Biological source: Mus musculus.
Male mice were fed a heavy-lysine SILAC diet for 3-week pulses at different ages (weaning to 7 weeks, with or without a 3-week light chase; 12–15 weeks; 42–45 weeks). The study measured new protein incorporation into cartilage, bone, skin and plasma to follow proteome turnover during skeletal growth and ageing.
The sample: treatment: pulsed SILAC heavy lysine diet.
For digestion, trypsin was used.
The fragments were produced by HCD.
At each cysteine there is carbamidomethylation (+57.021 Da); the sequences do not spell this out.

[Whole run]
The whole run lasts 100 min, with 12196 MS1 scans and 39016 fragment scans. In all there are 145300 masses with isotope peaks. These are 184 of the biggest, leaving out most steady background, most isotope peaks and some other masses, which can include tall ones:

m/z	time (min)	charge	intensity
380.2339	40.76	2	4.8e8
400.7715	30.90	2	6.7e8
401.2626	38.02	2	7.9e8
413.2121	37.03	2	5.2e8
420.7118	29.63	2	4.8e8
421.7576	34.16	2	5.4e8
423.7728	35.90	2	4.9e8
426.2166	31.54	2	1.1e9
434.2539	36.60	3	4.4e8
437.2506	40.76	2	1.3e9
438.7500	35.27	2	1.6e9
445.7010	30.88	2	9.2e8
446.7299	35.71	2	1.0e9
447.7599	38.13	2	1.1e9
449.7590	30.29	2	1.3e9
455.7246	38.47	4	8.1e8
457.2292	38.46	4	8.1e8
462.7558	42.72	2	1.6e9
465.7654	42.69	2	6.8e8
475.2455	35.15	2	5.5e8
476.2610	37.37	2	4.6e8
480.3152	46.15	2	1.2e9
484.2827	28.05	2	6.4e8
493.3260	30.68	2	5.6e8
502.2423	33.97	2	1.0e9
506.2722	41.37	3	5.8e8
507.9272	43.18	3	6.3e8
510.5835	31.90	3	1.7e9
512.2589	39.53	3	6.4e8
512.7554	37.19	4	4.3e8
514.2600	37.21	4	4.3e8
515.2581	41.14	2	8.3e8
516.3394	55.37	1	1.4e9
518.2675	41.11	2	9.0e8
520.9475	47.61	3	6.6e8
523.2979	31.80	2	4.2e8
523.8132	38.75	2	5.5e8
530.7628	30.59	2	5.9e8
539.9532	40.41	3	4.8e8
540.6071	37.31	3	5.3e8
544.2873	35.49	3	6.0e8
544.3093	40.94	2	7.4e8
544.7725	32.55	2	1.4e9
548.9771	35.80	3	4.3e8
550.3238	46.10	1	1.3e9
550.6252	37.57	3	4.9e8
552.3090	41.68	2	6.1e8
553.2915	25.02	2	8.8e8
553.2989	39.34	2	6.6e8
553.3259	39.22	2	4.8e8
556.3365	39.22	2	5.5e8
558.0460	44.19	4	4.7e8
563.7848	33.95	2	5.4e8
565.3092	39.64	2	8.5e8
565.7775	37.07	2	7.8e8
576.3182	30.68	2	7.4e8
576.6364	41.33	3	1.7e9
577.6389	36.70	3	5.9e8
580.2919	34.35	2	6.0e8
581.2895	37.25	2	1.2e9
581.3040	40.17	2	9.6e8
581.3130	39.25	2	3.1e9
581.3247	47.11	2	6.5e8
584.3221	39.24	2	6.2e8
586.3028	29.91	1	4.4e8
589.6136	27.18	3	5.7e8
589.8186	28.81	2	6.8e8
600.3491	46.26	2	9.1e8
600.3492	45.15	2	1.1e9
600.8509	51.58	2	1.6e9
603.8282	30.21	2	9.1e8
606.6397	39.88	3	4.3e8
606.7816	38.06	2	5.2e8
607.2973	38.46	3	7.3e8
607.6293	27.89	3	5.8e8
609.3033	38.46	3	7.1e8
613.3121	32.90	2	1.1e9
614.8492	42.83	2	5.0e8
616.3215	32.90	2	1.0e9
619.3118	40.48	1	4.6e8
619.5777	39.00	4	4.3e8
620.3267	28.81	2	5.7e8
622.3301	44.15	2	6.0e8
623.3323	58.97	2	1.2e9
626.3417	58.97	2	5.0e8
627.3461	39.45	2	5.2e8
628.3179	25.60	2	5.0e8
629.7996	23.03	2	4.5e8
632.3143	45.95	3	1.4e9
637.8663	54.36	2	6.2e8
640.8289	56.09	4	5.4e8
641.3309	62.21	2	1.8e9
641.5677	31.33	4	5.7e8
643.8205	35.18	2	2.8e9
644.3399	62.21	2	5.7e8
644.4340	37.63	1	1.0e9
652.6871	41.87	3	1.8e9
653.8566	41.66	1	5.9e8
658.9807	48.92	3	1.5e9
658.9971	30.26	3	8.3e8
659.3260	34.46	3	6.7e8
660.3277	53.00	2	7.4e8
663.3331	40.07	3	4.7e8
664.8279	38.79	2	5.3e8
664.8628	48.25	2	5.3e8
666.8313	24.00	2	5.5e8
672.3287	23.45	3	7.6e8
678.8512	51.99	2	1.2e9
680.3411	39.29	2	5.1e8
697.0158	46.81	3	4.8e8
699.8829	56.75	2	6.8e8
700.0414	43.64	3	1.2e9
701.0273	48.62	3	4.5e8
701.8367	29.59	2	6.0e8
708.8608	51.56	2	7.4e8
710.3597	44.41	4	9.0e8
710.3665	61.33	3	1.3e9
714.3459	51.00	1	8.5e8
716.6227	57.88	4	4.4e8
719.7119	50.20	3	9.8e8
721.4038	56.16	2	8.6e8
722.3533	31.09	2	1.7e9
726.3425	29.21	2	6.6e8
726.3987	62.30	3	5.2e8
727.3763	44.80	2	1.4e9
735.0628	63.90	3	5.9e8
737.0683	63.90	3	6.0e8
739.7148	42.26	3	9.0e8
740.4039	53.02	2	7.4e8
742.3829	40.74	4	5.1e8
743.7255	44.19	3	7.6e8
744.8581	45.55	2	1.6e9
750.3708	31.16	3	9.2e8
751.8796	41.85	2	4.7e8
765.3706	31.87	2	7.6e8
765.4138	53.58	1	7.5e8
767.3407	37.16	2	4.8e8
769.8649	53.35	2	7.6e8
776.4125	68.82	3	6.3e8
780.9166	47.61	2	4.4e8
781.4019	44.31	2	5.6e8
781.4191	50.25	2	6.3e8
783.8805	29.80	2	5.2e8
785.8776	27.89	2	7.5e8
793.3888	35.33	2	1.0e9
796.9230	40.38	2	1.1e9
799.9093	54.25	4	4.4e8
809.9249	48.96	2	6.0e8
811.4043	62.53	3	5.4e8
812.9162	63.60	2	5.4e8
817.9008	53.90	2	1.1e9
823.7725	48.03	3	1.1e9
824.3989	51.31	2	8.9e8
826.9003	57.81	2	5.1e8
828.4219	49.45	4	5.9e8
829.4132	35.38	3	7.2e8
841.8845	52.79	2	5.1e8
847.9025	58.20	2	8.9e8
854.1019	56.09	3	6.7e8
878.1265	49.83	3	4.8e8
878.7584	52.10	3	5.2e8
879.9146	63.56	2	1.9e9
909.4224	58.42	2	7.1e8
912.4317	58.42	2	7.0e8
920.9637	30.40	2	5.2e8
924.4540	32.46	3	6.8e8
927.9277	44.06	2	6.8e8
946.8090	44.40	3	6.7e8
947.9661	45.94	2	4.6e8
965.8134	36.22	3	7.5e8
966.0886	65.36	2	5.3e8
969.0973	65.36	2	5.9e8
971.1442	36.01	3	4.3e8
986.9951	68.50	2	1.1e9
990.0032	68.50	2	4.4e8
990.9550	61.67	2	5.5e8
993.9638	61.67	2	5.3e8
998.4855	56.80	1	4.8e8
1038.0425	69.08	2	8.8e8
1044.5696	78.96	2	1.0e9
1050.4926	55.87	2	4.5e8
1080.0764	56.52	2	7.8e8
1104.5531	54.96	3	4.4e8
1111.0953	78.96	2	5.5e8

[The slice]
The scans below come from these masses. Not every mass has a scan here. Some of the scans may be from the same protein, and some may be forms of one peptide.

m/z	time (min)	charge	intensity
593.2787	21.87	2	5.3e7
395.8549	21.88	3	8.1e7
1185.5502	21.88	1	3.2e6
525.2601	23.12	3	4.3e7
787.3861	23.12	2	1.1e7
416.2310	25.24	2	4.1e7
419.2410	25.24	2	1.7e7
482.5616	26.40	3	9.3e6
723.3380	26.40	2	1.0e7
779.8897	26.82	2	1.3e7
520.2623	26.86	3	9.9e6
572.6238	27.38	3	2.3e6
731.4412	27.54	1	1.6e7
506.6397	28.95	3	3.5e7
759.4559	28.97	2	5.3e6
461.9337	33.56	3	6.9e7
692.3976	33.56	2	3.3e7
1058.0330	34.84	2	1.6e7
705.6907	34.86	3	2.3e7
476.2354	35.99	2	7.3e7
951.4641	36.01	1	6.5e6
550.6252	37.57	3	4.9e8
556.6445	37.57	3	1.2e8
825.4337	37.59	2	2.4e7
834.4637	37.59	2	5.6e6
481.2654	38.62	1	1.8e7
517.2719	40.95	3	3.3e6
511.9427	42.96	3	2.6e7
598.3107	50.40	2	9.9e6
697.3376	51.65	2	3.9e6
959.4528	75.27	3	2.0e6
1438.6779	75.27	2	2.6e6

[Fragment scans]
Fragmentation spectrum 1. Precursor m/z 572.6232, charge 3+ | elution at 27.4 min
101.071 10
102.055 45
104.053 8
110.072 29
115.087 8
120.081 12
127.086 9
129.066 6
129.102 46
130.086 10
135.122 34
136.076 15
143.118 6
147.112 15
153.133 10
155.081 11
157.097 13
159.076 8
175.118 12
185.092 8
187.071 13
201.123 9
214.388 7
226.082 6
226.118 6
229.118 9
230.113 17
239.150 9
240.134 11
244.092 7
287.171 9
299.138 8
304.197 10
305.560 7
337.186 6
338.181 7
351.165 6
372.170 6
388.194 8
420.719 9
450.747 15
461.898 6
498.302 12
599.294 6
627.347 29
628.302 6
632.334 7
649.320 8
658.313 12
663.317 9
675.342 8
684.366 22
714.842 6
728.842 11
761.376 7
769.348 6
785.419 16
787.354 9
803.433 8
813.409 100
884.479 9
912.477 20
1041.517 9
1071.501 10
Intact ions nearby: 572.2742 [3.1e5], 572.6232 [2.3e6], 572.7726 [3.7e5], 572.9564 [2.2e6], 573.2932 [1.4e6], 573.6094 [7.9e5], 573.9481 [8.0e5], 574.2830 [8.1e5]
Fragment ions: y2 +KR[+0.9840] at 304.20, y5 +NEQ at 675.34, b4 at 498.30, b5 +E at 627.35, b6 +G at 684.37, b7 +E at 813.41, b8 +V at 912.48, b9 +E at 1041.52, y1-NH3 at 159.08, y2-NH3 at 287.17, y5-NH3 at 658.31, y6-NH3 at 787.35, y9-H2O at 1071.50, b2-NH3 at 239.15, b2-NH3 2+ at 120.08, a7 at 785.42, a8 at 884.48, imm. Q at 101.07, imm. E at 102.06
Leading candidate: VRELEGEVENEQKR[+0.9840] - 90%
Source protein: Myosin-1 (Myh1, Q5SX40) (or a close relative)

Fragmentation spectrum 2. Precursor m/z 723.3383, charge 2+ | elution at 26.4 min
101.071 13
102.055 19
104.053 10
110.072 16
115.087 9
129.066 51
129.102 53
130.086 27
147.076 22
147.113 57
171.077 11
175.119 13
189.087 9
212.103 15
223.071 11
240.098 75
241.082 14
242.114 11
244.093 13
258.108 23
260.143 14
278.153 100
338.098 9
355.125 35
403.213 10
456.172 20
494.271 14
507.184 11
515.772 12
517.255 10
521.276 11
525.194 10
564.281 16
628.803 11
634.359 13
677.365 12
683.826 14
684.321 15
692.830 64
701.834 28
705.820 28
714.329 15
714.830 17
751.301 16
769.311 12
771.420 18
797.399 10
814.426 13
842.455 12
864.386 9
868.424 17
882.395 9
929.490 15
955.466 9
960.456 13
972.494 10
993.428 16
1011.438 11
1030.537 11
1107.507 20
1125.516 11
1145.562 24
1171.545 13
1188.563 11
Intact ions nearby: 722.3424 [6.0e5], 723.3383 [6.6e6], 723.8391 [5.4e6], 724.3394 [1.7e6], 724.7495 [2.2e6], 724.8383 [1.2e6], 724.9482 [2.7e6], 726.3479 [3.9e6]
Fragment ions: y1 +K at 147.11, y2 +M at 278.15, y4 +ER[+0.9840] at 564.28, y5 +L at 677.37, y6 +H at 814.43, y8 +SA at 972.49, y10 +DT at 1188.56, b2 +EQ at 258.11, b7 at 769.31, b8 +L at 882.40, b9 +E at 1011.44, y1-H2O at 129.10, y1-NH3 at 130.09, y2-H2O at 260.14, y6-NH3 at 797.40, y8-NH3 at 955.47, y10-NH3 at 1171.55, b2-H2O at 240.10, b2-NH3 at 241.08, b3-H2O at 355.13, b4-H2O at 456.17, b7-H2O at 751.30, b8-H2O at 864.39, b9-H2O at 993.43, a1 at 102.06, precursor-H2O 2+ at 714.33, precursor-NH3 2+ at 714.83, internal-TS-H2O at 171.08, internal-TS at 189.09, internal-QD at 244.09, imm. Q at 101.07, imm. M at 104.05, imm. H at 110.07
Leading candidate: EQDTSAHLER[+0.9840]MK - 90%
Source protein: Myosin-1 (Myh1, Q5SX40) (or a close relative)

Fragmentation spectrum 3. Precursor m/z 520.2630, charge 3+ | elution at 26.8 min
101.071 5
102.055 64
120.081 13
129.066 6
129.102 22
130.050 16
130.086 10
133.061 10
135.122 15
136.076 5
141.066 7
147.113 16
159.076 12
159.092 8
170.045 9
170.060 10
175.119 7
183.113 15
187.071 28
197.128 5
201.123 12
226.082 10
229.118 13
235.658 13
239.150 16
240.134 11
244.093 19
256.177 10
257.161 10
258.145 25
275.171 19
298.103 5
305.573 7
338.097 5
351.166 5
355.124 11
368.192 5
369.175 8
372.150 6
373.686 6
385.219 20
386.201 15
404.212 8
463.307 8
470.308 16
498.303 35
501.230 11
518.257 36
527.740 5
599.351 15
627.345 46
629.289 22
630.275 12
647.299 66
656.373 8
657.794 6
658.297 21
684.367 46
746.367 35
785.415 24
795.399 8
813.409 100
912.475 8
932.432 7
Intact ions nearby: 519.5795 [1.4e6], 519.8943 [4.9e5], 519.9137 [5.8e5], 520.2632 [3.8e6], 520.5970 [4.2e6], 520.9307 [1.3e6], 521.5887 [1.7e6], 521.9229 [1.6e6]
Relative to scan 1, this peptide measures about 157.08 Da lighter. The peaks in common include scan 1's b4, b5, b6, b7 and b8. Moved by the same mass: that scan's y2 to 147.11 (y1 here), y5 to 518.26 (y4 here).
Fragment ions: y1 +K at 147.11, y2 +Q at 275.17, y3 +E at 404.21, y4 +N at 518.26, y5 +E at 647.30, y6 +V at 746.37, y6 2+ at 373.69, y8 +GE at 932.43, b2 +VR at 256.18, b3 +E at 385.22, b4 +L at 498.30, b5 +E at 627.35, b6 +G at 684.37, b7 +E at 813.41, b8 +V at 912.48, y1-H2O at 129.10, y1-NH3 at 130.09, y2-H2O at 257.16, y2-NH3 at 258.15, y3-H2O at 386.20, y4-NH3 at 501.23, y5-H2O at 629.29, y5-NH3 at 630.28, b2-NH3 at 239.15, b2-NH3 2+ at 120.08, b3-NH3 at 368.19, b7-H2O at 795.40, a4 at 470.31, a5 at 599.35, a6 at 656.37, a7 at 785.42, internal-EG-CO at 159.08, internal-EG at 187.07, internal-EV-CO at 201.12, internal-EN-H2O at 226.08, internal-EV at 229.12, internal-EN at 244.09, internal-NEQ at 372.15, imm. Q at 101.07, imm. E at 102.06
Leading candidate: VRELEGEVENEQK - 99%
Source protein: Myosin-1 (Myh1, Q5SX40) (or a close relative)

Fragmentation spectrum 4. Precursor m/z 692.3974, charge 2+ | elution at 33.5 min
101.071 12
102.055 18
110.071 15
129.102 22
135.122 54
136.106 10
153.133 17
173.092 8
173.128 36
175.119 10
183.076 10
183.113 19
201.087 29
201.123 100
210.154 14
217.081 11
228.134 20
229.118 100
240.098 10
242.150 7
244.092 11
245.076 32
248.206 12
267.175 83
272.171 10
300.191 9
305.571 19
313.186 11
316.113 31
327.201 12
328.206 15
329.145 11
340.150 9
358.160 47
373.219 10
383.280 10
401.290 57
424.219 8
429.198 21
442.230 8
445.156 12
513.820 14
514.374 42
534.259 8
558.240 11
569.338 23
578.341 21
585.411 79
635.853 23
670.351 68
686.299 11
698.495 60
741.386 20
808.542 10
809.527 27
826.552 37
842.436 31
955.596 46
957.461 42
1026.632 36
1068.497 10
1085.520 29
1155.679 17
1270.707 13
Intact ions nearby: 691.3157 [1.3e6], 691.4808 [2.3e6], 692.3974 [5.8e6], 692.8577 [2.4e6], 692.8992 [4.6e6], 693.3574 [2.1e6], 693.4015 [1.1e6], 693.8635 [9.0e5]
Fragment ions: y1 +K[+6.0201] at 153.13, y2 +G at 210.15, y3 +G at 267.18, y4 +K[+6.0201] at 401.29, y5 +L at 514.37, y6 +A at 585.41, y7 +L at 698.50, y8 +Q at 826.55, y9 +E at 955.60, y10 +A at 1026.63, y10 2+ at 513.82, y11 +E at 1155.68, y11 2+ at 578.34, y12 +D at 1270.71, y12 2+ at 635.85, b2 +LD at 229.12, b3 +E at 358.16, b4 +A at 429.20, b5 +E at 558.24, b6 +Q at 686.30, y1-H2O at 135.12, y1-NH3 at 136.11, y4-H2O at 383.28, y8-NH3 at 809.53, y11-H2O 2+ at 569.34, b3-H2O at 340.15, a2 at 201.12, internal-EA-CO at 173.09, internal-EA-H2O at 183.08, internal-EA at 201.09, internal-DE-CO at 217.08, internal-QL at 242.15, internal-DE at 245.08, internal-LK[+6.0201] at 248.21, internal-QLA at 313.19, internal-DEA at 316.11, internal-AEQ at 329.15, internal-AEQL at 442.23, internal-DEAE at 445.16, imm. Q at 101.07, imm. E at 102.06
Leading candidate: LDEAEQLALK[+6.0201]GGK[+6.0201] - 50%; alternatively LDEAEQIALK[+6.0201]GGK[+6.0201] - 50%
Leucine and isoleucine cannot be told apart here.
Source protein: Myosin-1 (Myh1, Q5SX40) (or a close relative)

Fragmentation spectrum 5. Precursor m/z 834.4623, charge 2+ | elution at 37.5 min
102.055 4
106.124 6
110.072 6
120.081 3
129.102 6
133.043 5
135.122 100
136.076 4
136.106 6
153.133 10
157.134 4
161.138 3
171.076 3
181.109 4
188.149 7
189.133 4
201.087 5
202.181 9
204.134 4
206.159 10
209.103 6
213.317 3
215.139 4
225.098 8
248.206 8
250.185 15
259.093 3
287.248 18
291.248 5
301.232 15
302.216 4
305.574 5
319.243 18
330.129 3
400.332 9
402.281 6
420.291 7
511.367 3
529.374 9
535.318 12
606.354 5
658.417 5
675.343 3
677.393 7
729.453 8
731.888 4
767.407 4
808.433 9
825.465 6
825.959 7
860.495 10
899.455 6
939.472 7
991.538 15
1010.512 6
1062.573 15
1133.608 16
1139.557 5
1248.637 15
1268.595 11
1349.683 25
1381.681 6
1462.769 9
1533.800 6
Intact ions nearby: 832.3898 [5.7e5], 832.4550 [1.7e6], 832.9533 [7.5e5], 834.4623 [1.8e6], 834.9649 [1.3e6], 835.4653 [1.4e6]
Fragment ions: y1 +K[+6.0201] at 153.13, y2 +K[+6.0201] at 287.25, y3 +L at 400.33, y4 +E at 529.37, y5 +E at 658.42, y6 +A at 729.45, y7 +M at 860.50, y8 +M at 991.54, y9 +A at 1062.57, y10 +A at 1133.61, y11 +D at 1248.64, y12 +T at 1349.68, y12 2+ at 675.34, y13 +I at 1462.77, y13 2+ at 731.89, y14 +A at 1533.80, y14 2+ at 767.41, b2 +K[+6.0201]A at 206.16, b3 +I at 319.24, b4 +T at 420.29, b5 +D at 535.32, b6 +A at 606.35, b7 +A at 677.39, b8 +M at 808.43, b9 +M at 939.47, b10 +A at 1010.51, b11 +E at 1139.56, b12 +E at 1268.60, b13 +L at 1381.68, y1-H2O at 135.12, y1-NH3 at 136.11, y4-H2O at 511.37, b2-H2O at 188.15, b2-NH3 at 189.13, b3-H2O at 301.23, b3-NH3 at 302.22, b4-H2O at 402.28, a3 at 291.25, precursor-H2O 2+ at 825.47, internal-AE at 201.09, internal-IT at 215.14, internal-LK[+6.0201] at 248.21, internal-EE at 259.09, internal-AEE at 330.13, imm. E at 102.06, precursor-H2O 2+ isotope at 825.96
Leading candidate: K[+6.0201]AITDAAMMAEELK[+6.0201]K[+6.0201] - 99%
Source protein: Myosin-1 (Myh1, Q5SX40) (or a close relative)

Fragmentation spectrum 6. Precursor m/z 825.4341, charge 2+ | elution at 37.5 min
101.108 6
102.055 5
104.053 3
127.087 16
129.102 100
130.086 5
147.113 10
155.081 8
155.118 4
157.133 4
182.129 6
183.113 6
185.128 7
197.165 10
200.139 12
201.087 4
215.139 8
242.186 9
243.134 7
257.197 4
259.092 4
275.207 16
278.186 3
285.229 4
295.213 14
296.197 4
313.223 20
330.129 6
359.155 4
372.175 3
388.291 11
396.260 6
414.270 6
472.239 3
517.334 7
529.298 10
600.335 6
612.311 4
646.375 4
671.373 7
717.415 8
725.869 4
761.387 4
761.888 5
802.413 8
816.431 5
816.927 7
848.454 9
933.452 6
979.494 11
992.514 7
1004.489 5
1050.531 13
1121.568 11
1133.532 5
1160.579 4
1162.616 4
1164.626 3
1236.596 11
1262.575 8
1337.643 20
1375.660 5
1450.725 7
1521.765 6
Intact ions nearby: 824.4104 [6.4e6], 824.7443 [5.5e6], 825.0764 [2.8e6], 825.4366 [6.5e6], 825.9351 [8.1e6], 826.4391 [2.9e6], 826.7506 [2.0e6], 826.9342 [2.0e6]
Fragment ions: y1 +K at 147.11, y2 +K at 275.21, y3 +L at 388.29, y4 +E at 517.33, y5 +E at 646.38, y6 +A at 717.42, y7 +M at 848.45, y8 +M at 979.49, y9 +A at 1050.53, y10 +A at 1121.57, y11 +D at 1236.60, y12 +T at 1337.64, y13 +I at 1450.73, y13 2+ at 725.87, y14 +A at 1521.77, y14 2+ at 761.39, b2 +KA at 200.14, b3 +I at 313.22, b4 +T at 414.27, b5 +D at 529.30, b6 +A at 600.34, b7 +A at 671.37, b8 +M at 802.41, b9 +M at 933.45, b10 +A at 1004.49, b11 +E at 1133.53, b12 +E at 1262.58, b13 +L at 1375.66, y1-H2O at 129.10, y1-NH3 at 130.09, y2-H2O at 257.20, b2-H2O at 182.13, b2-NH3 at 183.11, b3-H2O at 295.21, b3-NH3 at 296.20, b4-H2O at 396.26, a1 at 101.11, a3 at 285.23, precursor-H2O 2+ at 816.43, precursor-NH3 2+ at 816.93, internal-AI-CO at 157.13, internal-AI at 185.13, internal-AE at 201.09, internal-IT at 215.14, internal-LK at 242.19, internal-EL at 243.13, internal-EE at 259.09, internal-AEE at 330.13, internal-TDAA at 359.16, internal-EEL at 372.18, imm. E at 102.06, imm. M at 104.05, y14 2+ isotope at 761.89
Leading candidate: KAITDAAMMAEELKK - 99%
Source protein: Myosin-1 (Myh1, Q5SX40) (or a close relative)

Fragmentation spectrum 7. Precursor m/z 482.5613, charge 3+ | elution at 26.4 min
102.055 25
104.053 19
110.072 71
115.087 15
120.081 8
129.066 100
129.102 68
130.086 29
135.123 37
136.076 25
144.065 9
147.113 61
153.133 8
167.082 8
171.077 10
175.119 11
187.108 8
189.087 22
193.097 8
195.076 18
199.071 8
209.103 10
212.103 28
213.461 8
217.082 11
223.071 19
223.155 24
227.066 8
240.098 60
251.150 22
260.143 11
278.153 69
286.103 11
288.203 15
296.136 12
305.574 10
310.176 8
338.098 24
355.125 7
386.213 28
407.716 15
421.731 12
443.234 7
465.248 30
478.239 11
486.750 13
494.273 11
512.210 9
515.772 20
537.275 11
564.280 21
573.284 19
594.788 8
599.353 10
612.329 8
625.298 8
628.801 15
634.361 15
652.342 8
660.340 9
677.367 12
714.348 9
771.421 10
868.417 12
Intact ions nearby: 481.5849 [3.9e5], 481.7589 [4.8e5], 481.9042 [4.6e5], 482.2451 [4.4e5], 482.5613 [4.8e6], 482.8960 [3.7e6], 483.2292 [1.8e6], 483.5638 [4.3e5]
The same neutral mass as scan 2, in a different charge state and at about the same time. The peaks in common include that scan's y1, y2, y4 and y5.
Fragment ions: y1 +K at 147.11, y2 +M at 278.15, y4 +ER[+0.9840] at 564.28, y5 +L at 677.37, y6 2+ +H at 407.72, y7 2+ +A at 443.23, y8 2+ +S at 486.75, y9 2+ +T at 537.28, y10 2+ +D at 594.79, y1-H2O at 129.10, y1-NH3 at 130.09, y2-H2O at 260.14, y5-NH3 at 660.34, y8-NH3 2+ at 478.24, b2-H2O at 240.10, b3-H2O at 355.13, a1 at 102.06, internal-SAH at 296.14, imm. M at 104.05, imm. H at 110.07
Leading candidate: EQDTSAHLER[+0.9840]MK - 90%
Source protein: Myosin-1 (Myh1, Q5SX40) (or a close relative)

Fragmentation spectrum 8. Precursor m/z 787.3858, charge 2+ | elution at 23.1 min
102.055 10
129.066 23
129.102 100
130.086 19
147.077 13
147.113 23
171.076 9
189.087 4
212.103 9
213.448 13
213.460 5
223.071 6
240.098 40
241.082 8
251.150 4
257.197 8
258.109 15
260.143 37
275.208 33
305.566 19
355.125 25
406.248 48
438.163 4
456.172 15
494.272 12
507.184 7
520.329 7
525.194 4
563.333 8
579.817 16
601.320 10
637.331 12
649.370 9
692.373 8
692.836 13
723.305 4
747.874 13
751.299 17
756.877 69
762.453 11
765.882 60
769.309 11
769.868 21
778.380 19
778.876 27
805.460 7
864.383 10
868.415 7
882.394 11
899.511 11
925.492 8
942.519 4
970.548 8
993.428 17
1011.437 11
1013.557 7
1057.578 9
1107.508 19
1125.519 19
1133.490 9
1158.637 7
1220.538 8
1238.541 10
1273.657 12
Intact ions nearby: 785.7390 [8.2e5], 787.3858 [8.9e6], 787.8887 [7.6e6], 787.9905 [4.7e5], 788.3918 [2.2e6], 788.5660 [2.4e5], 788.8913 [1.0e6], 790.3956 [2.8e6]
Compared with scan 7, this peptide measures about 128.09 Da heavier. The peaks in common include that scan's y1. Moved by the same mass, divided by the ion's charge: that scan's y2 to 406.25 (y3 here), y4 to 692.37 (y5 here), y5 to 805.46 (y6 here), y9 2+ to 601.32 (y10 2+ here).
Fragment ions: y1 +K at 147.11, y2 +K at 275.21, y3 +M at 406.25, y4 +R[+0.9840] at 563.33, y5 +E at 692.37, y6 +L at 805.46, y7 +H at 942.52, y8 +A at 1013.56, y10 2+ +TS at 601.32, b2 +EQ at 258.11, b7 at 769.31, b8 +L at 882.39, b9 +E at 1011.44, y1-H2O at 129.10, y1-NH3 at 130.09, y2-H2O at 257.20, y7-NH3 at 925.49, b2-H2O at 240.10, b2-NH3 at 241.08, b3-H2O at 355.13, b4-H2O at 456.17, b7-H2O at 751.30, b8-H2O at 864.38, b9-H2O at 993.43, a1 at 102.06, precursor-H2O 2+ at 778.38, precursor-NH3 2+ at 778.88
Leading candidate: EQDTSAHLER[+0.9840]MKK - 90%
Source protein: Myosin-1 (Myh1, Q5SX40) (or a close relative)

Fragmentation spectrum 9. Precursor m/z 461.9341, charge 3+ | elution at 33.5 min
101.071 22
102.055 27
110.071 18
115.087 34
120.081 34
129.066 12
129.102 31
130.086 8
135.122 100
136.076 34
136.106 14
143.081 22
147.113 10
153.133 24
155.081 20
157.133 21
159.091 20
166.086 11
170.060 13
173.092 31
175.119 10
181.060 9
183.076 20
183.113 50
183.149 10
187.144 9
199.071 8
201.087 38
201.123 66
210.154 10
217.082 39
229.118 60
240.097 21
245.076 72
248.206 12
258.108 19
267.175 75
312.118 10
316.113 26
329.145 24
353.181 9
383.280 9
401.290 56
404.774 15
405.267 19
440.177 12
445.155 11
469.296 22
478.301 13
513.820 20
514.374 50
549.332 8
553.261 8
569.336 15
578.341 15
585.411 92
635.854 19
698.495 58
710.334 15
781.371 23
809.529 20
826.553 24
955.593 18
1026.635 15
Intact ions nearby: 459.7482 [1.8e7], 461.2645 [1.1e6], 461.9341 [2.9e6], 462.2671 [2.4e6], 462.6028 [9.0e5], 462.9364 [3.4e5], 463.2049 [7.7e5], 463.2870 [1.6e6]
Fragment ions: y1 +K[+6.0201] at 153.13, y2 +G at 210.15, y3 +G at 267.18, y4 +K[+6.0201] at 401.29, y5 +L at 514.37, y6 +A at 585.41, y7 +L at 698.50, y8 +Q at 826.55, y9 +E at 955.59, y9 2+ at 478.30, y10 +A at 1026.64, y10 2+ at 513.82, y11 2+ +E at 578.34, y12 2+ +D at 635.85, b2 +LD at 229.12, y1-H2O at 135.12, y1-NH3 at 136.11, y4-H2O at 383.28, y8-NH3 at 809.53, y8-NH3 2+ at 405.27, y9-H2O 2+ at 469.30, y11-H2O 2+ at 569.34, b7-H2O at 781.37, a2 at 201.12, internal-EA-CO at 173.09, internal-EA-H2O at 183.08, internal-EA at 201.09, internal-DE-CO at 217.08, internal-EQ-H2O at 240.10, internal-DE at 245.08, internal-LK[+6.0201] at 248.21, internal-EQ at 258.11, internal-DEA at 316.11, internal-AEQ at 329.15, internal-DEAE at 445.16, imm. Q at 101.07, imm. E at 102.06
Leading candidate: LDEAEQLALK[+6.0201]GGK[+6.0201] - 50%; alternatively LDEAEQIALK[+6.0201]GGK[+6.0201] - 50%
Leucine and isoleucine cannot be told apart here.
Source protein: Myosin-1 (Myh1, Q5SX40) (or a close relative)

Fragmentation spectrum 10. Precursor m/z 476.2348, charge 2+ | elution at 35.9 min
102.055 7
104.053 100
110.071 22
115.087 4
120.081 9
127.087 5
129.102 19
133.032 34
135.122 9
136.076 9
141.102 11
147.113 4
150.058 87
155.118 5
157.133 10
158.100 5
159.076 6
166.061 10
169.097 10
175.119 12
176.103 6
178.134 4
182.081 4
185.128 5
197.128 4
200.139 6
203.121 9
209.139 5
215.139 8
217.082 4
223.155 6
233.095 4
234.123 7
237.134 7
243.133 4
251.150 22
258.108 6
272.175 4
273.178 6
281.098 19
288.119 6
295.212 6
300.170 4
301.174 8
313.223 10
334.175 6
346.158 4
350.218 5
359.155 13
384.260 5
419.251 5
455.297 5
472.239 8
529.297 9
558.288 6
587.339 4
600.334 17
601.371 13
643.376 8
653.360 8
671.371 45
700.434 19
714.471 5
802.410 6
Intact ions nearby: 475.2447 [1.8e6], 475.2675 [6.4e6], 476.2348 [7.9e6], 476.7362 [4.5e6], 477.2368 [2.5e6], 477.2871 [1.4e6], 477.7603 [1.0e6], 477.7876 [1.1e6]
Compared with scan 6, the neutral mass is about 698.40 Da lighter. Recurring here: that scan's b2, b3, b5, b6, b7 and b8. Moved by the same mass: that scan's y7 to 150.06 (y1 here), y8 to 281.10 (y2 here).
Fragment ions: y1 +M at 150.06, y2 +M at 281.10, b2 +KA at 200.14, b3 +I at 313.22, b5 +TD at 529.30, b6 +A at 600.33, b7 +A at 671.37, b8 +M at 802.41, b3-H2O at 295.21, b7-H2O at 653.36, a7 at 643.38, internal-AI-CO at 157.13, internal-AI at 185.13, internal-IT-H2O at 197.13, internal-IT at 215.14, internal-TD at 217.08, internal-DAA at 258.11, internal-TDA at 288.12, internal-TDAA at 359.16, imm. M at 104.05
Leading candidate: KAITDAAMM - 99%
Source protein: Myosin-1 (Myh1, Q5SX40) (or a close relative)

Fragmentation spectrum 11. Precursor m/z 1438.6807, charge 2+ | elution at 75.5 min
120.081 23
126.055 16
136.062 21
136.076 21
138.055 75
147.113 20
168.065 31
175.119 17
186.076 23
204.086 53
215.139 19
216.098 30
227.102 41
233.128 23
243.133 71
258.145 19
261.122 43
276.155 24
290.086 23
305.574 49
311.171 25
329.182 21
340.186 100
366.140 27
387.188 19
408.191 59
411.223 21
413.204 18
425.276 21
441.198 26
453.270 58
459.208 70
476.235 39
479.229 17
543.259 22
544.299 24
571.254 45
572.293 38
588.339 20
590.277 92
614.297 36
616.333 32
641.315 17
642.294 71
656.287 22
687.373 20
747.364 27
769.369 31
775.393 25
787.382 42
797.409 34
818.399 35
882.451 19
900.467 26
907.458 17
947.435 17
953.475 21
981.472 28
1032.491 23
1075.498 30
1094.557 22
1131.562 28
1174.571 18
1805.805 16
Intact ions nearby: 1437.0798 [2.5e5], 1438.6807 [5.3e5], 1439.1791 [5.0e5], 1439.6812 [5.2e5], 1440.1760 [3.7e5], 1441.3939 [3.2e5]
Fragment ions: y1 +K at 147.11, y2 +E at 276.16, y4 +AE at 476.24, y5 +N at 590.28, y6 +R[+0.9840] at 747.36, y7 +A at 818.40, y8 +E at 947.44, y9 +Q at 1075.50, y10 +V at 1174.57, b2 +LE at 243.13, b4 +TD at 459.21, b5 +I at 572.29, b7 +SQ at 787.38, b8 +I at 900.47, y2-H2O at 258.15, y3-H2O at 387.19, b4-H2O at 441.20, b6-H2O at 641.32, b7-H2O at 769.37, b8-H2O at 882.45, a2 at 215.14, a5 at 544.30, internal-ISQ-H2O at 311.17, internal-ISQ at 329.18
Leading candidate: LETDISQIQGEMEDIVQEAR[+0.9840]NAEEK - 90%
Source protein: Myosin-1 (Myh1, Q5SX40) (or a close relative)

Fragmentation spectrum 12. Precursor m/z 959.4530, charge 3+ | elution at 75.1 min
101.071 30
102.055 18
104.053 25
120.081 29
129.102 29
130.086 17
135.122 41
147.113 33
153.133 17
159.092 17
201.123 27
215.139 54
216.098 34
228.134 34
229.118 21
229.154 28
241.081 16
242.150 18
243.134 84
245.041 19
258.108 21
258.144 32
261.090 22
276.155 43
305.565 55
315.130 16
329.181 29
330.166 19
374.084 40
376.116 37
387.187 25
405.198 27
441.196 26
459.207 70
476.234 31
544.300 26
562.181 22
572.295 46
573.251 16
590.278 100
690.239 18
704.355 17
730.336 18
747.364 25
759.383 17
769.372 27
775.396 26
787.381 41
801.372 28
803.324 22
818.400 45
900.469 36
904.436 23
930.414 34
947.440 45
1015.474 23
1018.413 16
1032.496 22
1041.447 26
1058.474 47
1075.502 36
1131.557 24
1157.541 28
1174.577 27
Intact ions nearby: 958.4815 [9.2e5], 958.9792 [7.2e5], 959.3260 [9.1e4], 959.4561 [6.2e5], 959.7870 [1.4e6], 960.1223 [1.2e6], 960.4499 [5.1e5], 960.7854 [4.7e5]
The same neutral mass as scan 11, at another charge and at about the same time. The peaks in common include scan 11's y2, y4, y5, y6, y7, y8, y9 and y10.
Fragment ions: y1 +K at 147.11, y2 +E at 276.16, y3 +E at 405.20, y4 +A at 476.23, y5 +N at 590.28, y6 +R[+0.9840] at 747.36, y7 +A at 818.40, y8 +E at 947.44, y9 +Q at 1075.50, y10 +V at 1174.58, b2 +LE at 243.13, b4 +TD at 459.21, b5 +I at 572.30, b7 +SQ at 787.38, b8 +I at 900.47, y1-H2O at 129.10, y1-NH3 at 130.09, y2-H2O at 258.14, y3-H2O at 387.19, y5-NH3 at 573.25, y6-NH3 at 730.34, y7-NH3 at 801.37, y8-NH3 at 930.41, y9-NH3 at 1058.47, y10-NH3 at 1157.54, b4-H2O at 441.20, b7-H2O at 769.37, a2 at 215.14, a5 at 544.30, a7 at 759.38, internal-IS at 201.12, internal-SQ at 216.10, internal-VQ at 228.13, internal-DI at 229.12, internal-QI at 242.15, internal-QE at 258.11, internal-EM at 261.09, internal-QGE at 315.13, internal-ISQ at 329.18, internal-TDI at 330.17, internal-MED at 376.12, imm. Q at 101.07, imm. E at 102.06, imm. M at 104.05
Leading candidate: LETDISQIQGEMEDIVQEAR[+0.9840]NAEEK - 90%
Source protein: Myosin-1 (Myh1, Q5SX40) (or a close relative)

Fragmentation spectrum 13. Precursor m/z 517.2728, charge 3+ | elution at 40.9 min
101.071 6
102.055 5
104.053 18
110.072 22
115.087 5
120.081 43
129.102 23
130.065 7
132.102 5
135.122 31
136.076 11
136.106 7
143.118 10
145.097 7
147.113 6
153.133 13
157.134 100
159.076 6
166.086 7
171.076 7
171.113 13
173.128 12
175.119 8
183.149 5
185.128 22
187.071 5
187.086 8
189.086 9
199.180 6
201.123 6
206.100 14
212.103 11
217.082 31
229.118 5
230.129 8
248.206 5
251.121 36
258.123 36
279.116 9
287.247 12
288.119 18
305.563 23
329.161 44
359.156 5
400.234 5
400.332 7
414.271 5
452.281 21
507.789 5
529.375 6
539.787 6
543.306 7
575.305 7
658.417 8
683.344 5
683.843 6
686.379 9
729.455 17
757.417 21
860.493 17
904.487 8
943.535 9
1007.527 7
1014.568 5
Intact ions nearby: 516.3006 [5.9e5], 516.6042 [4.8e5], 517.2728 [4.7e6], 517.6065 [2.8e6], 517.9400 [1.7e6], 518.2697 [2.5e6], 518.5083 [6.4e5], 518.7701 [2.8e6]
Relative to scan 5, the neutral mass is about 118.11 Da lighter. The peaks in common include that scan's y1, y2, y3, y4, y5, y6 and y7.
Fragment ions: y1 +K[+6.0201] at 153.13, y2 +K[+6.0201] at 287.25, y3 +L at 400.33, y4 +E at 529.38, y5 +E at 658.42, y6 +A at 729.46, y7 +M at 860.49, y8 +M[+15.9949] at 1007.53, y9 2+ +A at 539.79, y10 2+ +A at 575.31, y12 2+ +TD at 683.34, b2 +AI at 185.13, y1-H2O at 135.12, y1-NH3 at 136.11, y8-CH4SO at 943.54, y9-CH4SO at 1014.57, y9-CH4SO 2+ at 507.79, y10-CH4SO 2+ at 543.31, a2 at 157.13, internal-TDA at 288.12, internal-TDAA at 359.16, imm. E at 102.06, imm. M at 104.05, y12 2+ isotope at 683.84
Leading candidate: AITDAAM[+15.9949]MAEELK[+6.0201]K[+6.0201] - 98%
Source protein: Myosin-1 (Myh1, Q5SX40) (or a close relative)

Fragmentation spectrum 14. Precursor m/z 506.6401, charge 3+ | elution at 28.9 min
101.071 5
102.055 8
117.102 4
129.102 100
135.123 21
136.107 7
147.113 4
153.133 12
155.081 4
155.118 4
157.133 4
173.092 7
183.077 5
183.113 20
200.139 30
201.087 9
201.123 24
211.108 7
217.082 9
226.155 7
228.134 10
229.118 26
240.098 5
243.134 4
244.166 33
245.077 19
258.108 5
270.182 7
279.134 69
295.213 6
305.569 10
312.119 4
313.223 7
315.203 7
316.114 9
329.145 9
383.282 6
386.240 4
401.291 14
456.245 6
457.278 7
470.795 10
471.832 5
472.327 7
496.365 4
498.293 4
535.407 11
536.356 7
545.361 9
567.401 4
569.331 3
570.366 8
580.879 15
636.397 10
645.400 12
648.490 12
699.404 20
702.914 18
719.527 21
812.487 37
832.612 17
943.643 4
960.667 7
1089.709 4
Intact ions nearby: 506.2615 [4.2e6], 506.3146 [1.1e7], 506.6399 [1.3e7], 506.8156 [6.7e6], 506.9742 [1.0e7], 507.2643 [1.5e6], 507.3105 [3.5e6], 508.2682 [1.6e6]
Fragment ions: y1 +K[+6.0201] at 153.13, y4 +GGK[+6.0201] at 401.29, y5 +K[+6.0201] at 535.41, y6 +L at 648.49, y7 +A at 719.53, y8 +L at 832.61, y9 +Q at 960.67, y10 +E at 1089.71, y10 2+ at 545.36, y11 2+ +A at 580.88, y12 2+ +E at 645.40, y13 2+ +D at 702.91, b2 +LD at 229.12, y1-H2O at 135.12, y1-NH3 at 136.11, y4-H2O at 383.28, y9-NH3 at 943.64, y9-NH3 2+ at 472.33, y10-H2O 2+ at 536.36, y12-H2O 2+ at 636.40, b2-H2O at 211.11, a2 at 201.12, internal-DEA at 316.11, internal-AEQ at 329.15, imm. Q at 101.07, imm. E at 102.06
Leading candidate: LDEAEQLALK[+6.0201]GGK[+6.0201]K[+6.0201] - 50%; alternatively LDEAEQIALK[+6.0201]GGK[+6.0201]K[+6.0201] - 50%
Leucine and isoleucine cannot be told apart here.
Source protein: Myosin-1 (Myh1, Q5SX40) (or a close relative)

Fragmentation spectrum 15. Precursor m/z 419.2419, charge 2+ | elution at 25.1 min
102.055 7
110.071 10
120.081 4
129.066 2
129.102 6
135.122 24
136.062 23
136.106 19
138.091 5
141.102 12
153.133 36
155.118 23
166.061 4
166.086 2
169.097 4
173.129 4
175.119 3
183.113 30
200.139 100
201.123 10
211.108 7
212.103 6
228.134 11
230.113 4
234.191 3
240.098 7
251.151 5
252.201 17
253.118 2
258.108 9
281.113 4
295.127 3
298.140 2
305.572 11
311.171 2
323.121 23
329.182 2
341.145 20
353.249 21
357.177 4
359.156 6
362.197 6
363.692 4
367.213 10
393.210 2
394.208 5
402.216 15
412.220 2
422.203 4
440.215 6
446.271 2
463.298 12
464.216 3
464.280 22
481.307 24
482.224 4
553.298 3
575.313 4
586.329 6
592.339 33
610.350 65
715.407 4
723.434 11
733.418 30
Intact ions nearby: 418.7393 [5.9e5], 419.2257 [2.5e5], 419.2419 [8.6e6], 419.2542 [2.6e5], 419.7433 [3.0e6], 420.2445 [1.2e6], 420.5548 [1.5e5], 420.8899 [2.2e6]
Fragment ions: y1 +K[+6.0201] at 153.13, y2 +V at 252.20, y3 +T at 353.25, y4 +Q at 481.31, y5 +E at 610.35, y6 +L at 723.43, b2 +NL at 228.13, b3 +E at 357.18, y1-H2O at 135.12, y1-NH3 at 136.11, y2-H2O at 234.19, y4-H2O at 463.30, y4-NH3 at 464.28, y5-H2O at 592.34, b2-NH3 at 211.11, a2 at 200.14, a3 at 329.18, internal-TV-CO at 173.13, internal-TV-H2O at 183.11, internal-TV at 201.12, internal-QT-H2O at 212.10, internal-QT at 230.11, internal-EQ-H2O at 240.10, internal-EQ at 258.11, internal-EQT-H2O at 341.15, internal-EQT at 359.16, imm. E at 102.06
Leading candidate: NLEQTVK[+6.0201] - 99%
Source protein: Myosin-1 (Myh1, Q5SX40) (or a close relative)

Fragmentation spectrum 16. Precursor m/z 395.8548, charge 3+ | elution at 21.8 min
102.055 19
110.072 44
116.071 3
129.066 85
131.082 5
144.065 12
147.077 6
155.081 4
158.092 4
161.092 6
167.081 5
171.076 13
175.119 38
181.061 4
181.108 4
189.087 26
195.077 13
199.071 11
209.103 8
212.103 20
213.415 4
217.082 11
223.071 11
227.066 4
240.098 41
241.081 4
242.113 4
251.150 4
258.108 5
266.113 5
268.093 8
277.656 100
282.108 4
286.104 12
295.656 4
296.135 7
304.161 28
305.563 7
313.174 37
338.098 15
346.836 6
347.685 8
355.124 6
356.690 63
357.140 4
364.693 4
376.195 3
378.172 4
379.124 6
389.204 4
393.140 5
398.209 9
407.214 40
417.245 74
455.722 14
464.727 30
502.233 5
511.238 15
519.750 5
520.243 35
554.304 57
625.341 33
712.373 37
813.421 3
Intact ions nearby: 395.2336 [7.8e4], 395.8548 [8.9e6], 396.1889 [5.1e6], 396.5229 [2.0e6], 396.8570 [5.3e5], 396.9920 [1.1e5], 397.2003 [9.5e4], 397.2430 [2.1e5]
Against scan 2, the neutral mass is about 260.12 Da lighter. Recurring here: that scan's b2. Shifted by that mass: that scan's y4 to 304.16 (y2 here), y5 to 417.25 (y3 here), y6 to 554.30 (y4 here), y8 to 712.37 (y6 here).
Fragment ions: y1 +R at 175.12, y2 +E at 304.16, y3 +L at 417.25, y4 +H at 554.30, y4 2+ at 277.66, y5 +A at 625.34, y5 2+ at 313.17, y6 +S at 712.37, y6 2+ at 356.69, y7 +T at 813.42, y7 2+ at 407.21, y8 2+ +D at 464.73, b2 +EQ at 258.11, y1-NH3 at 158.09, y6-H2O 2+ at 347.69, y7-H2O 2+ at 398.21, y8-H2O 2+ at 455.72, y9-H2O 2+ at 519.75, y9-NH3 2+ at 520.24, b2-H2O at 240.10, b2-NH3 at 241.08, b3-H2O at 355.12, a1 at 102.06, internal-TS-CO at 161.09, internal-TS-H2O at 171.08, internal-AH-CO at 181.11, internal-TS at 189.09, internal-DT-H2O at 199.07, internal-AH at 209.10, internal-DT at 217.08, internal-HL at 251.15, internal-SAH at 296.14, imm. H at 110.07
Leading candidate: EQDTSAHLER - 99%
Source protein: Myosin-1 (Myh1, Q5SX40) (or a close relative)

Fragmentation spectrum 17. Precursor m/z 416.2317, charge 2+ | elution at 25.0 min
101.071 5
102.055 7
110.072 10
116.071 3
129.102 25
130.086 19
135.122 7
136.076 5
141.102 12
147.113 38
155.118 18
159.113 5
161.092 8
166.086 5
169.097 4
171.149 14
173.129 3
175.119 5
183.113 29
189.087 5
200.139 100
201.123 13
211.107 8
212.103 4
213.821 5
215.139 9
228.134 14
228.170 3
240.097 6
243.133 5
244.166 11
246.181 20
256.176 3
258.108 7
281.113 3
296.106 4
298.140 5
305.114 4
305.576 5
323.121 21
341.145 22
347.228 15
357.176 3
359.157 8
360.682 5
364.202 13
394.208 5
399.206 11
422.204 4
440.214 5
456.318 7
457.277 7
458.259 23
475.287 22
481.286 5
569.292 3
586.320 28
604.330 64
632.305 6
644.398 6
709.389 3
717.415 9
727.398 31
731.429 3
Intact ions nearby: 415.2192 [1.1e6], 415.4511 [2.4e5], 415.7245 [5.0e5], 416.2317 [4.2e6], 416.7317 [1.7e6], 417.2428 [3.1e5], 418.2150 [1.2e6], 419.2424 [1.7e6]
Compared with scan 15, the neutral mass is about 6.02 Da lighter. The peaks in common include scan 15's b2 and b3. Moved by the same mass: scan 15's y1 to 147.11, y2 to 246.18, y3 to 347.23, y4 to 475.29, y5 to 604.33.
Fragment ions: y1 +K at 147.11, y2 +V at 246.18, y3 +T at 347.23, y4 +Q at 475.29, y5 +E at 604.33, y6 +L at 717.42, b2 +NL at 228.13, b3 +E at 357.18, y1-H2O at 129.10, y1-NH3 at 130.09, y2-H2O at 228.17, y4-H2O at 457.28, y4-NH3 at 458.26, y5-H2O at 586.32, b2-NH3 at 211.11, a2 at 200.14, internal-TV-CO at 173.13, internal-TV-H2O at 183.11, internal-TV at 201.12, internal-LE-CO at 215.14, internal-EQ-H2O at 240.10, internal-LE at 243.13, internal-EQ at 258.11, internal-EQT-H2O at 341.15, internal-EQT at 359.16, imm. Q at 101.07, imm. E at 102.06
Leading candidate: NLEQTVK - 99%
Source protein: Myosin-1 (Myh1, Q5SX40) (or a close relative)

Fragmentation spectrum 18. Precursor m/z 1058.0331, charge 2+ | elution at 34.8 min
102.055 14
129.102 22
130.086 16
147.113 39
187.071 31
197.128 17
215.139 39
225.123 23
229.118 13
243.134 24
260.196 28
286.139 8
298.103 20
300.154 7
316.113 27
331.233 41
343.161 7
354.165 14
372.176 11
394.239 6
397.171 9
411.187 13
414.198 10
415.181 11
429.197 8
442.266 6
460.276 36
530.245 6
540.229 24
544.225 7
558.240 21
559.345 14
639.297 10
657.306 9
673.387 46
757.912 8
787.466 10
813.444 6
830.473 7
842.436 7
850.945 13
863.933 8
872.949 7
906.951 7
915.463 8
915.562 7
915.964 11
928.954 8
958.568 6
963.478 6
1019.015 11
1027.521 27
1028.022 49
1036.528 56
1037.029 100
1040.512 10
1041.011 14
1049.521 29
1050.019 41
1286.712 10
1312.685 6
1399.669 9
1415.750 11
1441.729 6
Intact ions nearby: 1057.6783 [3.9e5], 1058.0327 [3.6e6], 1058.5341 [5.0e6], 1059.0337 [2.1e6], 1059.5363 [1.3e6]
Fragment ions: y1 +K at 147.11, y2 +I at 260.20, y3 +A at 331.23, y4 +E at 460.28, y5 +V at 559.35, y6 +N at 673.39, y7 +R[+0.9840] at 830.47, y8 +K at 958.57, b2 +EL at 243.13, b3 +E at 372.18, b4 +G at 429.20, b5 +E at 558.24, b6 +V at 657.31, y1-H2O at 129.10, y1-NH3 at 130.09, y4-H2O at 442.27, y7-NH3 at 813.44, y11-NH3 at 1312.69, y12-NH3 at 1441.73, y15-NH3 2+ at 863.93, b2-H2O at 225.12, b3-H2O at 354.17, b4-H2O at 411.19, b5-H2O at 540.23, b6-H2O at 639.30, a1 at 102.06, a2 at 215.14, a5 at 530.25, precursor-NH3 2+ at 1049.52, internal-EG at 187.07, internal-EV at 229.12, internal-GEV at 286.14, internal-EGE-H2O at 298.10, internal-LEG at 300.15, internal-EGE at 316.11, internal-VEN at 343.16, internal-NVEA at 414.20, internal-EGEV at 415.18, precursor-NH3 2+ isotope at 1050.02
Leading candidate: ELEGEVENEQKR[+0.9840]NVEAIK - 90%
Source protein: Myosin-1 (Myh1, Q5SX40)

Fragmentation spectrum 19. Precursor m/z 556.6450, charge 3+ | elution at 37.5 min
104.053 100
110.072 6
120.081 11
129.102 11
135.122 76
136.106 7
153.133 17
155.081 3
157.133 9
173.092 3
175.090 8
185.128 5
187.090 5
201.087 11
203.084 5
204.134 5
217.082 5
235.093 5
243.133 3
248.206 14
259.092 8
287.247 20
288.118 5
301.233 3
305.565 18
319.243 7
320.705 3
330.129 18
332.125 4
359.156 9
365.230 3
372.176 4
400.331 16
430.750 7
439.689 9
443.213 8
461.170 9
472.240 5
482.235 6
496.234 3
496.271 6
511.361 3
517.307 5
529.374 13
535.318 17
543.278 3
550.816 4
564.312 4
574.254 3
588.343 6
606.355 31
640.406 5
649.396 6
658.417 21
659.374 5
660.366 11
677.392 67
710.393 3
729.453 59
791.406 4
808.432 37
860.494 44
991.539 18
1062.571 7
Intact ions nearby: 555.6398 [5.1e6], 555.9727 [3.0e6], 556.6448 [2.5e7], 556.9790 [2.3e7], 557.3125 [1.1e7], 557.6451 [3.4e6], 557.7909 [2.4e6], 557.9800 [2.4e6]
The same neutral mass as scan 5, in a different charge state and at about the same time. The peaks in common include scan 5's y2, y3, y4, y5, y6, y7, y8 and y9.
Fragment ions: y1 +K[+6.0201] at 153.13, y2 +K[+6.0201] at 287.25, y3 +L at 400.33, y4 +E at 529.37, y5 +E at 658.42, y6 +A at 729.45, y6 2+ at 365.23, y7 +M at 860.49, y7 2+ at 430.75, y8 +M at 991.54, y8 2+ at 496.27, y9 +A at 1062.57, b3 +K[+6.0201]AI at 319.24, b5 +TD at 535.32, b6 +A at 606.36, b7 +A at 677.39, b8 +M at 808.43, y1-H2O at 135.12, y1-NH3 at 136.11, y4-H2O at 511.36, y5-H2O at 640.41, y5-H2O 2+ at 320.71, b3-H2O at 301.23, b5-H2O at 517.31, b6-H2O at 588.34, b7-H2O at 659.37, b7-NH3 at 660.37, b8-NH3 at 791.41, a7 at 649.40, internal-AI-CO at 157.13, internal-AE-CO at 173.09, internal-AM-CO at 175.09, internal-AI at 185.13, internal-AE at 201.09, internal-AM at 203.08, internal-TD at 217.08, internal-EL at 243.13, internal-LK[+6.0201] at 248.21, internal-EE at 259.09, internal-TDA at 288.12, internal-AEE at 330.13, internal-MAE at 332.13, internal-TDAA at 359.16, internal-EEL at 372.18, internal-AEEL at 443.21, internal-MAEE at 461.17, imm. M at 104.05
Leading candidate: K[+6.0201]AITDAAMMAEELK[+6.0201]K[+6.0201] - 98%
Source protein: Myosin-1 (Myh1, Q5SX40) (or a close relative)

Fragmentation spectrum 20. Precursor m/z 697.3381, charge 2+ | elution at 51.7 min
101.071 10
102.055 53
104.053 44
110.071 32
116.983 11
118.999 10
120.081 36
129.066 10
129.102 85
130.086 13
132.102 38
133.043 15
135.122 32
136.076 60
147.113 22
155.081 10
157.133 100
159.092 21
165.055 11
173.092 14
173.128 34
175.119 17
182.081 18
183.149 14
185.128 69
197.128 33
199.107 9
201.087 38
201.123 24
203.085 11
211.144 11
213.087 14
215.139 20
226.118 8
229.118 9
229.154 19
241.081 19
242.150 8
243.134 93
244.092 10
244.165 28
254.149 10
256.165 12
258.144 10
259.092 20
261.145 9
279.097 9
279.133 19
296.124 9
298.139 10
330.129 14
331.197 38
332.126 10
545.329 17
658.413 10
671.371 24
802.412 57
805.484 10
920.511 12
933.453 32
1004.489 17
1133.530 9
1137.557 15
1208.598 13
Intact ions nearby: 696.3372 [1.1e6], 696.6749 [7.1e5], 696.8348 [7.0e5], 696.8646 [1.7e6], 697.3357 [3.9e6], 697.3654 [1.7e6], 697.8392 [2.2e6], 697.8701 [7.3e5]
Against scan 6, this peptide measures about 256.19 Da lighter. The peaks in common include scan 6's b7, b8, b9, b10 and b11. Moved by the same mass: that scan's y3 to 132.10 (y1 here), y4 to 261.15 (y2 here).
Fragment ions: y1 +L at 132.10, y2 +E at 261.15, b7 at 671.37, b8 +M at 802.41, b9 +M at 933.45, b10 +A at 1004.49, b11 +E at 1133.53, y2-H2O at 243.13, internal-AEE at 330.13, internal-MAE at 332.13, imm. E at 102.06, imm. M at 104.05
Leading candidate: KAITDAAMMAEEL - 99%
Source protein: Myosin-1 (Myh1, Q5SX40) (or a close relative)

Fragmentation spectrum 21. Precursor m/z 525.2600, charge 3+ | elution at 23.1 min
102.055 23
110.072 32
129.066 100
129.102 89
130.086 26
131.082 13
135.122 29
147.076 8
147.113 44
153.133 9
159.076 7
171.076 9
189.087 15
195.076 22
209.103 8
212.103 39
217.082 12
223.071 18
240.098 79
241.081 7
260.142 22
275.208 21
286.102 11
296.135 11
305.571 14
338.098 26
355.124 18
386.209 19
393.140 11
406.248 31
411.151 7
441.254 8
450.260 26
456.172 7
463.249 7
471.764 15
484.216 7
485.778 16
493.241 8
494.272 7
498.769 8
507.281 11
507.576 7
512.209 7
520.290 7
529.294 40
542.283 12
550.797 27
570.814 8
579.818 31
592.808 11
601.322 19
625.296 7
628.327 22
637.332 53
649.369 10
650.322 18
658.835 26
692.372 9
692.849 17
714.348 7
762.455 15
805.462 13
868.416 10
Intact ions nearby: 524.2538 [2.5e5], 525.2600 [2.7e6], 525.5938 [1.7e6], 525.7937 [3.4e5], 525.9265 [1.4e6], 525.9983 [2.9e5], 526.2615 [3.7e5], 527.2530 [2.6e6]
Same neutral mass as scan 8, at another charge and at about the same time. The peaks in common include scan 8's y1, y2, y3, y5, y6 and y10 2+.
Fragment ions: y1 +K at 147.11, y2 +K at 275.21, y3 +M at 406.25, y5 +ER[+0.9840] at 692.37, y6 +L at 805.46, y7 2+ +H at 471.76, y8 2+ +A at 507.28, y9 2+ +S at 550.80, y10 2+ +T at 601.32, y11 2+ +D at 658.84, y1-H2O at 129.10, y1-NH3 at 130.09, y7-NH3 2+ at 463.25, y8-NH3 2+ at 498.77, y9-NH3 2+ at 542.28, y10-NH3 2+ at 592.81, y11-NH3 2+ at 650.32, y12-NH3 2+ at 714.35, b2-H2O at 240.10, b2-NH3 at 241.08, b3-H2O at 355.12, b4-H2O at 456.17, a1 at 102.06, internal-SAH at 296.14, imm. H at 110.07
Leading candidate: EQDTSAHLER[+0.9840]MKK - 90%
Source protein: Myosin-1 (Myh1, Q5SX40) (or a close relative)

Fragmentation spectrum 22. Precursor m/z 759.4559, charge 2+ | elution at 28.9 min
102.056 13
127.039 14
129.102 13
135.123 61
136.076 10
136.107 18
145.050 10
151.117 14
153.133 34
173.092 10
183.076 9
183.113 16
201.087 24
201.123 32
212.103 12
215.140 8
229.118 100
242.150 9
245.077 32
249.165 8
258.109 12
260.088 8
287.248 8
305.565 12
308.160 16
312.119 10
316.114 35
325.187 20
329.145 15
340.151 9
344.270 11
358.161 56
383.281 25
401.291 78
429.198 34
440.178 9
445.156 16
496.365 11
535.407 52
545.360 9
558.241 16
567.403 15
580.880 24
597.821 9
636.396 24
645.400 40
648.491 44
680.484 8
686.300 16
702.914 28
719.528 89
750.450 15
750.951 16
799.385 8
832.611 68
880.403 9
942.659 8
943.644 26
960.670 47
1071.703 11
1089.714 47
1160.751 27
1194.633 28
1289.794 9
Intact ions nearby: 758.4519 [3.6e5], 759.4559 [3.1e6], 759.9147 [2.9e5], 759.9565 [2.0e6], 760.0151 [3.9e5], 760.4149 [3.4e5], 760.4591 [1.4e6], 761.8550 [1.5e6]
Fragment ions: y1 +K[+6.0201] at 153.13, y2 +K[+6.0201] at 287.25, y3 +G at 344.27, y4 +G at 401.29, y5 +K[+6.0201] at 535.41, y6 +L at 648.49, y7 +A at 719.53, y8 +L at 832.61, y9 +Q at 960.67, y10 +E at 1089.71, y10 2+ at 545.36, y11 +A at 1160.75, y11 2+ at 580.88, y12 +E at 1289.79, y12 2+ at 645.40, y13 2+ +D at 702.91, b2 +LD at 229.12, b3 +E at 358.16, b4 +A at 429.20, b5 +E at 558.24, b6 +Q at 686.30, b7 +L at 799.39, y1-H2O at 135.12, y1-NH3 at 136.11, y4-H2O at 383.28, y9-NH3 at 943.64, y10-H2O at 1071.70, y12-H2O 2+ at 636.40, b3-H2O at 340.15, a2 at 201.12, precursor-H2O 2+ at 750.45, internal-EA-CO at 173.09, internal-EA-H2O at 183.08, internal-EA at 201.09, internal-QL at 242.15, internal-DE at 245.08, internal-K[+6.0201]GG at 249.17, internal-EQ at 258.11, internal-DEA at 316.11, internal-AEQ at 329.15, internal-DEAE at 445.16, imm. E at 102.06, precursor-H2O 2+ isotope at 750.95
Leading candidate: LDEAEQLALK[+6.0201]GGK[+6.0201]K[+6.0201] - 50%; alternatively LDEAEQIALK[+6.0201]GGK[+6.0201]K[+6.0201] - 50%
Leucine and isoleucine cannot be told apart here.
Source protein: Myosin-1 (Myh1, Q5SX40) (or a close relative)

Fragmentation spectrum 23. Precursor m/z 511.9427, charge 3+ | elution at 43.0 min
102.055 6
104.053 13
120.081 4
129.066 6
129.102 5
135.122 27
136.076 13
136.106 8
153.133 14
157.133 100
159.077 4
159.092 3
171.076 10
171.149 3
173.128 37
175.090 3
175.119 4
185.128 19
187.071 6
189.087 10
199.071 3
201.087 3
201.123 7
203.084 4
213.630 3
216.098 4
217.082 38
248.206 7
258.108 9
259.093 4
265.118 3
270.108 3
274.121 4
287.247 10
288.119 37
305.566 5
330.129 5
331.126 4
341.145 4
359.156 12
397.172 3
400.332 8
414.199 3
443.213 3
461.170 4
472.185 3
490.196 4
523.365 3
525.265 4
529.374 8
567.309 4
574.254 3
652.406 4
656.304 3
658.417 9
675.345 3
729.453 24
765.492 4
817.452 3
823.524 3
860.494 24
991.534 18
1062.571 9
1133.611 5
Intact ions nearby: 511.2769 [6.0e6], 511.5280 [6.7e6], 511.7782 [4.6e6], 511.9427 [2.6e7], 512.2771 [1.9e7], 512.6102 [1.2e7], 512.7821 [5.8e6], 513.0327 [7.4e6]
Against scan 13, this peptide measures about 15.99 Da lighter. The peaks in common include that scan's b2, y1, y2, y3, y4, y5, y6 and y7. Shifted by that mass, divided by the ion's charge: that scan's y8 to 991.53, y10 2+ to 567.31, y12 2+ to 675.35.
Fragment ions: y1 +K[+6.0201] at 153.13, y2 +K[+6.0201] at 287.25, y3 +L at 400.33, y4 +E at 529.37, y5 +E at 658.42, y6 +A at 729.45, y7 +M at 860.49, y8 +M at 991.53, y9 +A at 1062.57, y10 +A at 1133.61, y10 2+ at 567.31, y12 2+ +TD at 675.35, b2 +AI at 185.13, y1-H2O at 135.12, y1-NH3 at 136.11, b6-H2O at 525.27, b7-H2O at 656.30, a2 at 157.13, internal-DA-CO at 159.08, internal-AM-CO at 175.09, internal-DA at 187.07, internal-TD-CO at 189.09, internal-TD-H2O at 199.07, internal-AE at 201.09, internal-AM at 203.08, internal-TD at 217.08, internal-LK[+6.0201] at 248.21, internal-DAA at 258.11, internal-EE at 259.09, internal-TDA-H2O at 270.11, internal-AAM at 274.12, internal-TDA at 288.12, internal-AEE at 330.13, internal-TDAA at 359.16, internal-AEEL at 443.21, internal-MAEE at 461.17, imm. E at 102.06, imm. M at 104.05
Leading candidate: AITDAAMMAEELK[+6.0201]K[+6.0201] - 90%
Source protein: Myosin-1 (Myh1, Q5SX40) (or a close relative)

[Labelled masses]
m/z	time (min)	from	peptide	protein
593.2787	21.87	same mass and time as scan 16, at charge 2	EQDTSAHLER	Myh1 (or a close relative)
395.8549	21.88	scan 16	EQDTSAHLER	Myh1 (or a close relative)
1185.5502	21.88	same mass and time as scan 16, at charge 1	EQDTSAHLER	Myh1 (or a close relative)
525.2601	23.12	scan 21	EQDTSAHLER[+0.9840]MKK	Myh1 (or a close relative)
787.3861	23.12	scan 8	EQDTSAHLER[+0.9840]MKK	Myh1 (or a close relative)
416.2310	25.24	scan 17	NLEQTVK	Myh1 (or a close relative)
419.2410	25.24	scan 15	NLEQTVK[+6.0201]	Myh1 (or a close relative)
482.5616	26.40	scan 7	EQDTSAHLER[+0.9840]MK	Myh1 (or a close relative)
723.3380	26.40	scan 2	EQDTSAHLER[+0.9840]MK	Myh1 (or a close relative)
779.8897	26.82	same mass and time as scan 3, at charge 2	VRELEGEVENEQK	Myh1 (or a close relative)
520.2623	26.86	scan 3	VRELEGEVENEQK	Myh1 (or a close relative)
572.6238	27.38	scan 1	VRELEGEVENEQKR[+0.9840]	Myh1 (or a close relative)
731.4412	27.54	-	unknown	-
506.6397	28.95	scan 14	LDEAEQLALK[+6.0201]GGK[+6.0201]K[+6.0201] (I or L uncertain)	Myh1 (or a close relative)
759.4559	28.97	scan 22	LDEAEQLALK[+6.0201]GGK[+6.0201]K[+6.0201] (I or L uncertain)	Myh1 (or a close relative)
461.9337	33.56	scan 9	LDEAEQLALK[+6.0201]GGK[+6.0201] (I or L uncertain)	Myh1 (or a close relative)
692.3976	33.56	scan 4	LDEAEQLALK[+6.0201]GGK[+6.0201] (I or L uncertain)	Myh1 (or a close relative)
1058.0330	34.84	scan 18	ELEGEVENEQKR[+0.9840]NVEAIK	Myh1
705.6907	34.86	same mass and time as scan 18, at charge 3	ELEGEVENEQKR[+0.9840]NVEAIK	Myh1
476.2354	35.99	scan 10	KAITDAAMM	Myh1 (or a close relative)
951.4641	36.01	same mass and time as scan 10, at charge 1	KAITDAAMM	Myh1 (or a close relative)
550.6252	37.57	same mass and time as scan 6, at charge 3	KAITDAAMMAEELKK	Myh1 (or a close relative)
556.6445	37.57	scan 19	K[+6.0201]AITDAAMMAEELK[+6.0201]K[+6.0201]	Myh1 (or a close relative)
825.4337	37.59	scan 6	KAITDAAMMAEELKK	Myh1 (or a close relative)
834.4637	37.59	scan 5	K[+6.0201]AITDAAMMAEELK[+6.0201]K[+6.0201]	Myh1 (or a close relative)
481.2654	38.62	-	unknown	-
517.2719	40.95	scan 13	AITDAAM[+15.9949]MAEELK[+6.0201]K[+6.0201]	Myh1 (or a close relative)
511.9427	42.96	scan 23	AITDAAMMAEELK[+6.0201]K[+6.0201]	Myh1 (or a close relative)
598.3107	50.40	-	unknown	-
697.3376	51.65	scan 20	KAITDAAMMAEEL	Myh1 (or a close relative)
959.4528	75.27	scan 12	LETDISQIQGEMEDIVQEAR[+0.9840]NAEEK	Myh1 (or a close relative)
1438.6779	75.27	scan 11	LETDISQIQGEMEDIVQEAR[+0.9840]NAEEK	Myh1 (or a close relative)

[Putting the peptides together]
- Scans 1, 2, 3, 4, 5, 6, 7, 8, 9, 10, 11, 12, 13, 14, 15, 16, 17, 18, 19, 20, 21, 22 and 23: 14 peptides of Myosin-1 (Myh1, Q5SX40). These scans cover residues 1737-1761, 1764-1798, 1804-1817 and 1826-1845 of its 1942 residues. 13 of the peptides could also come from a close relative.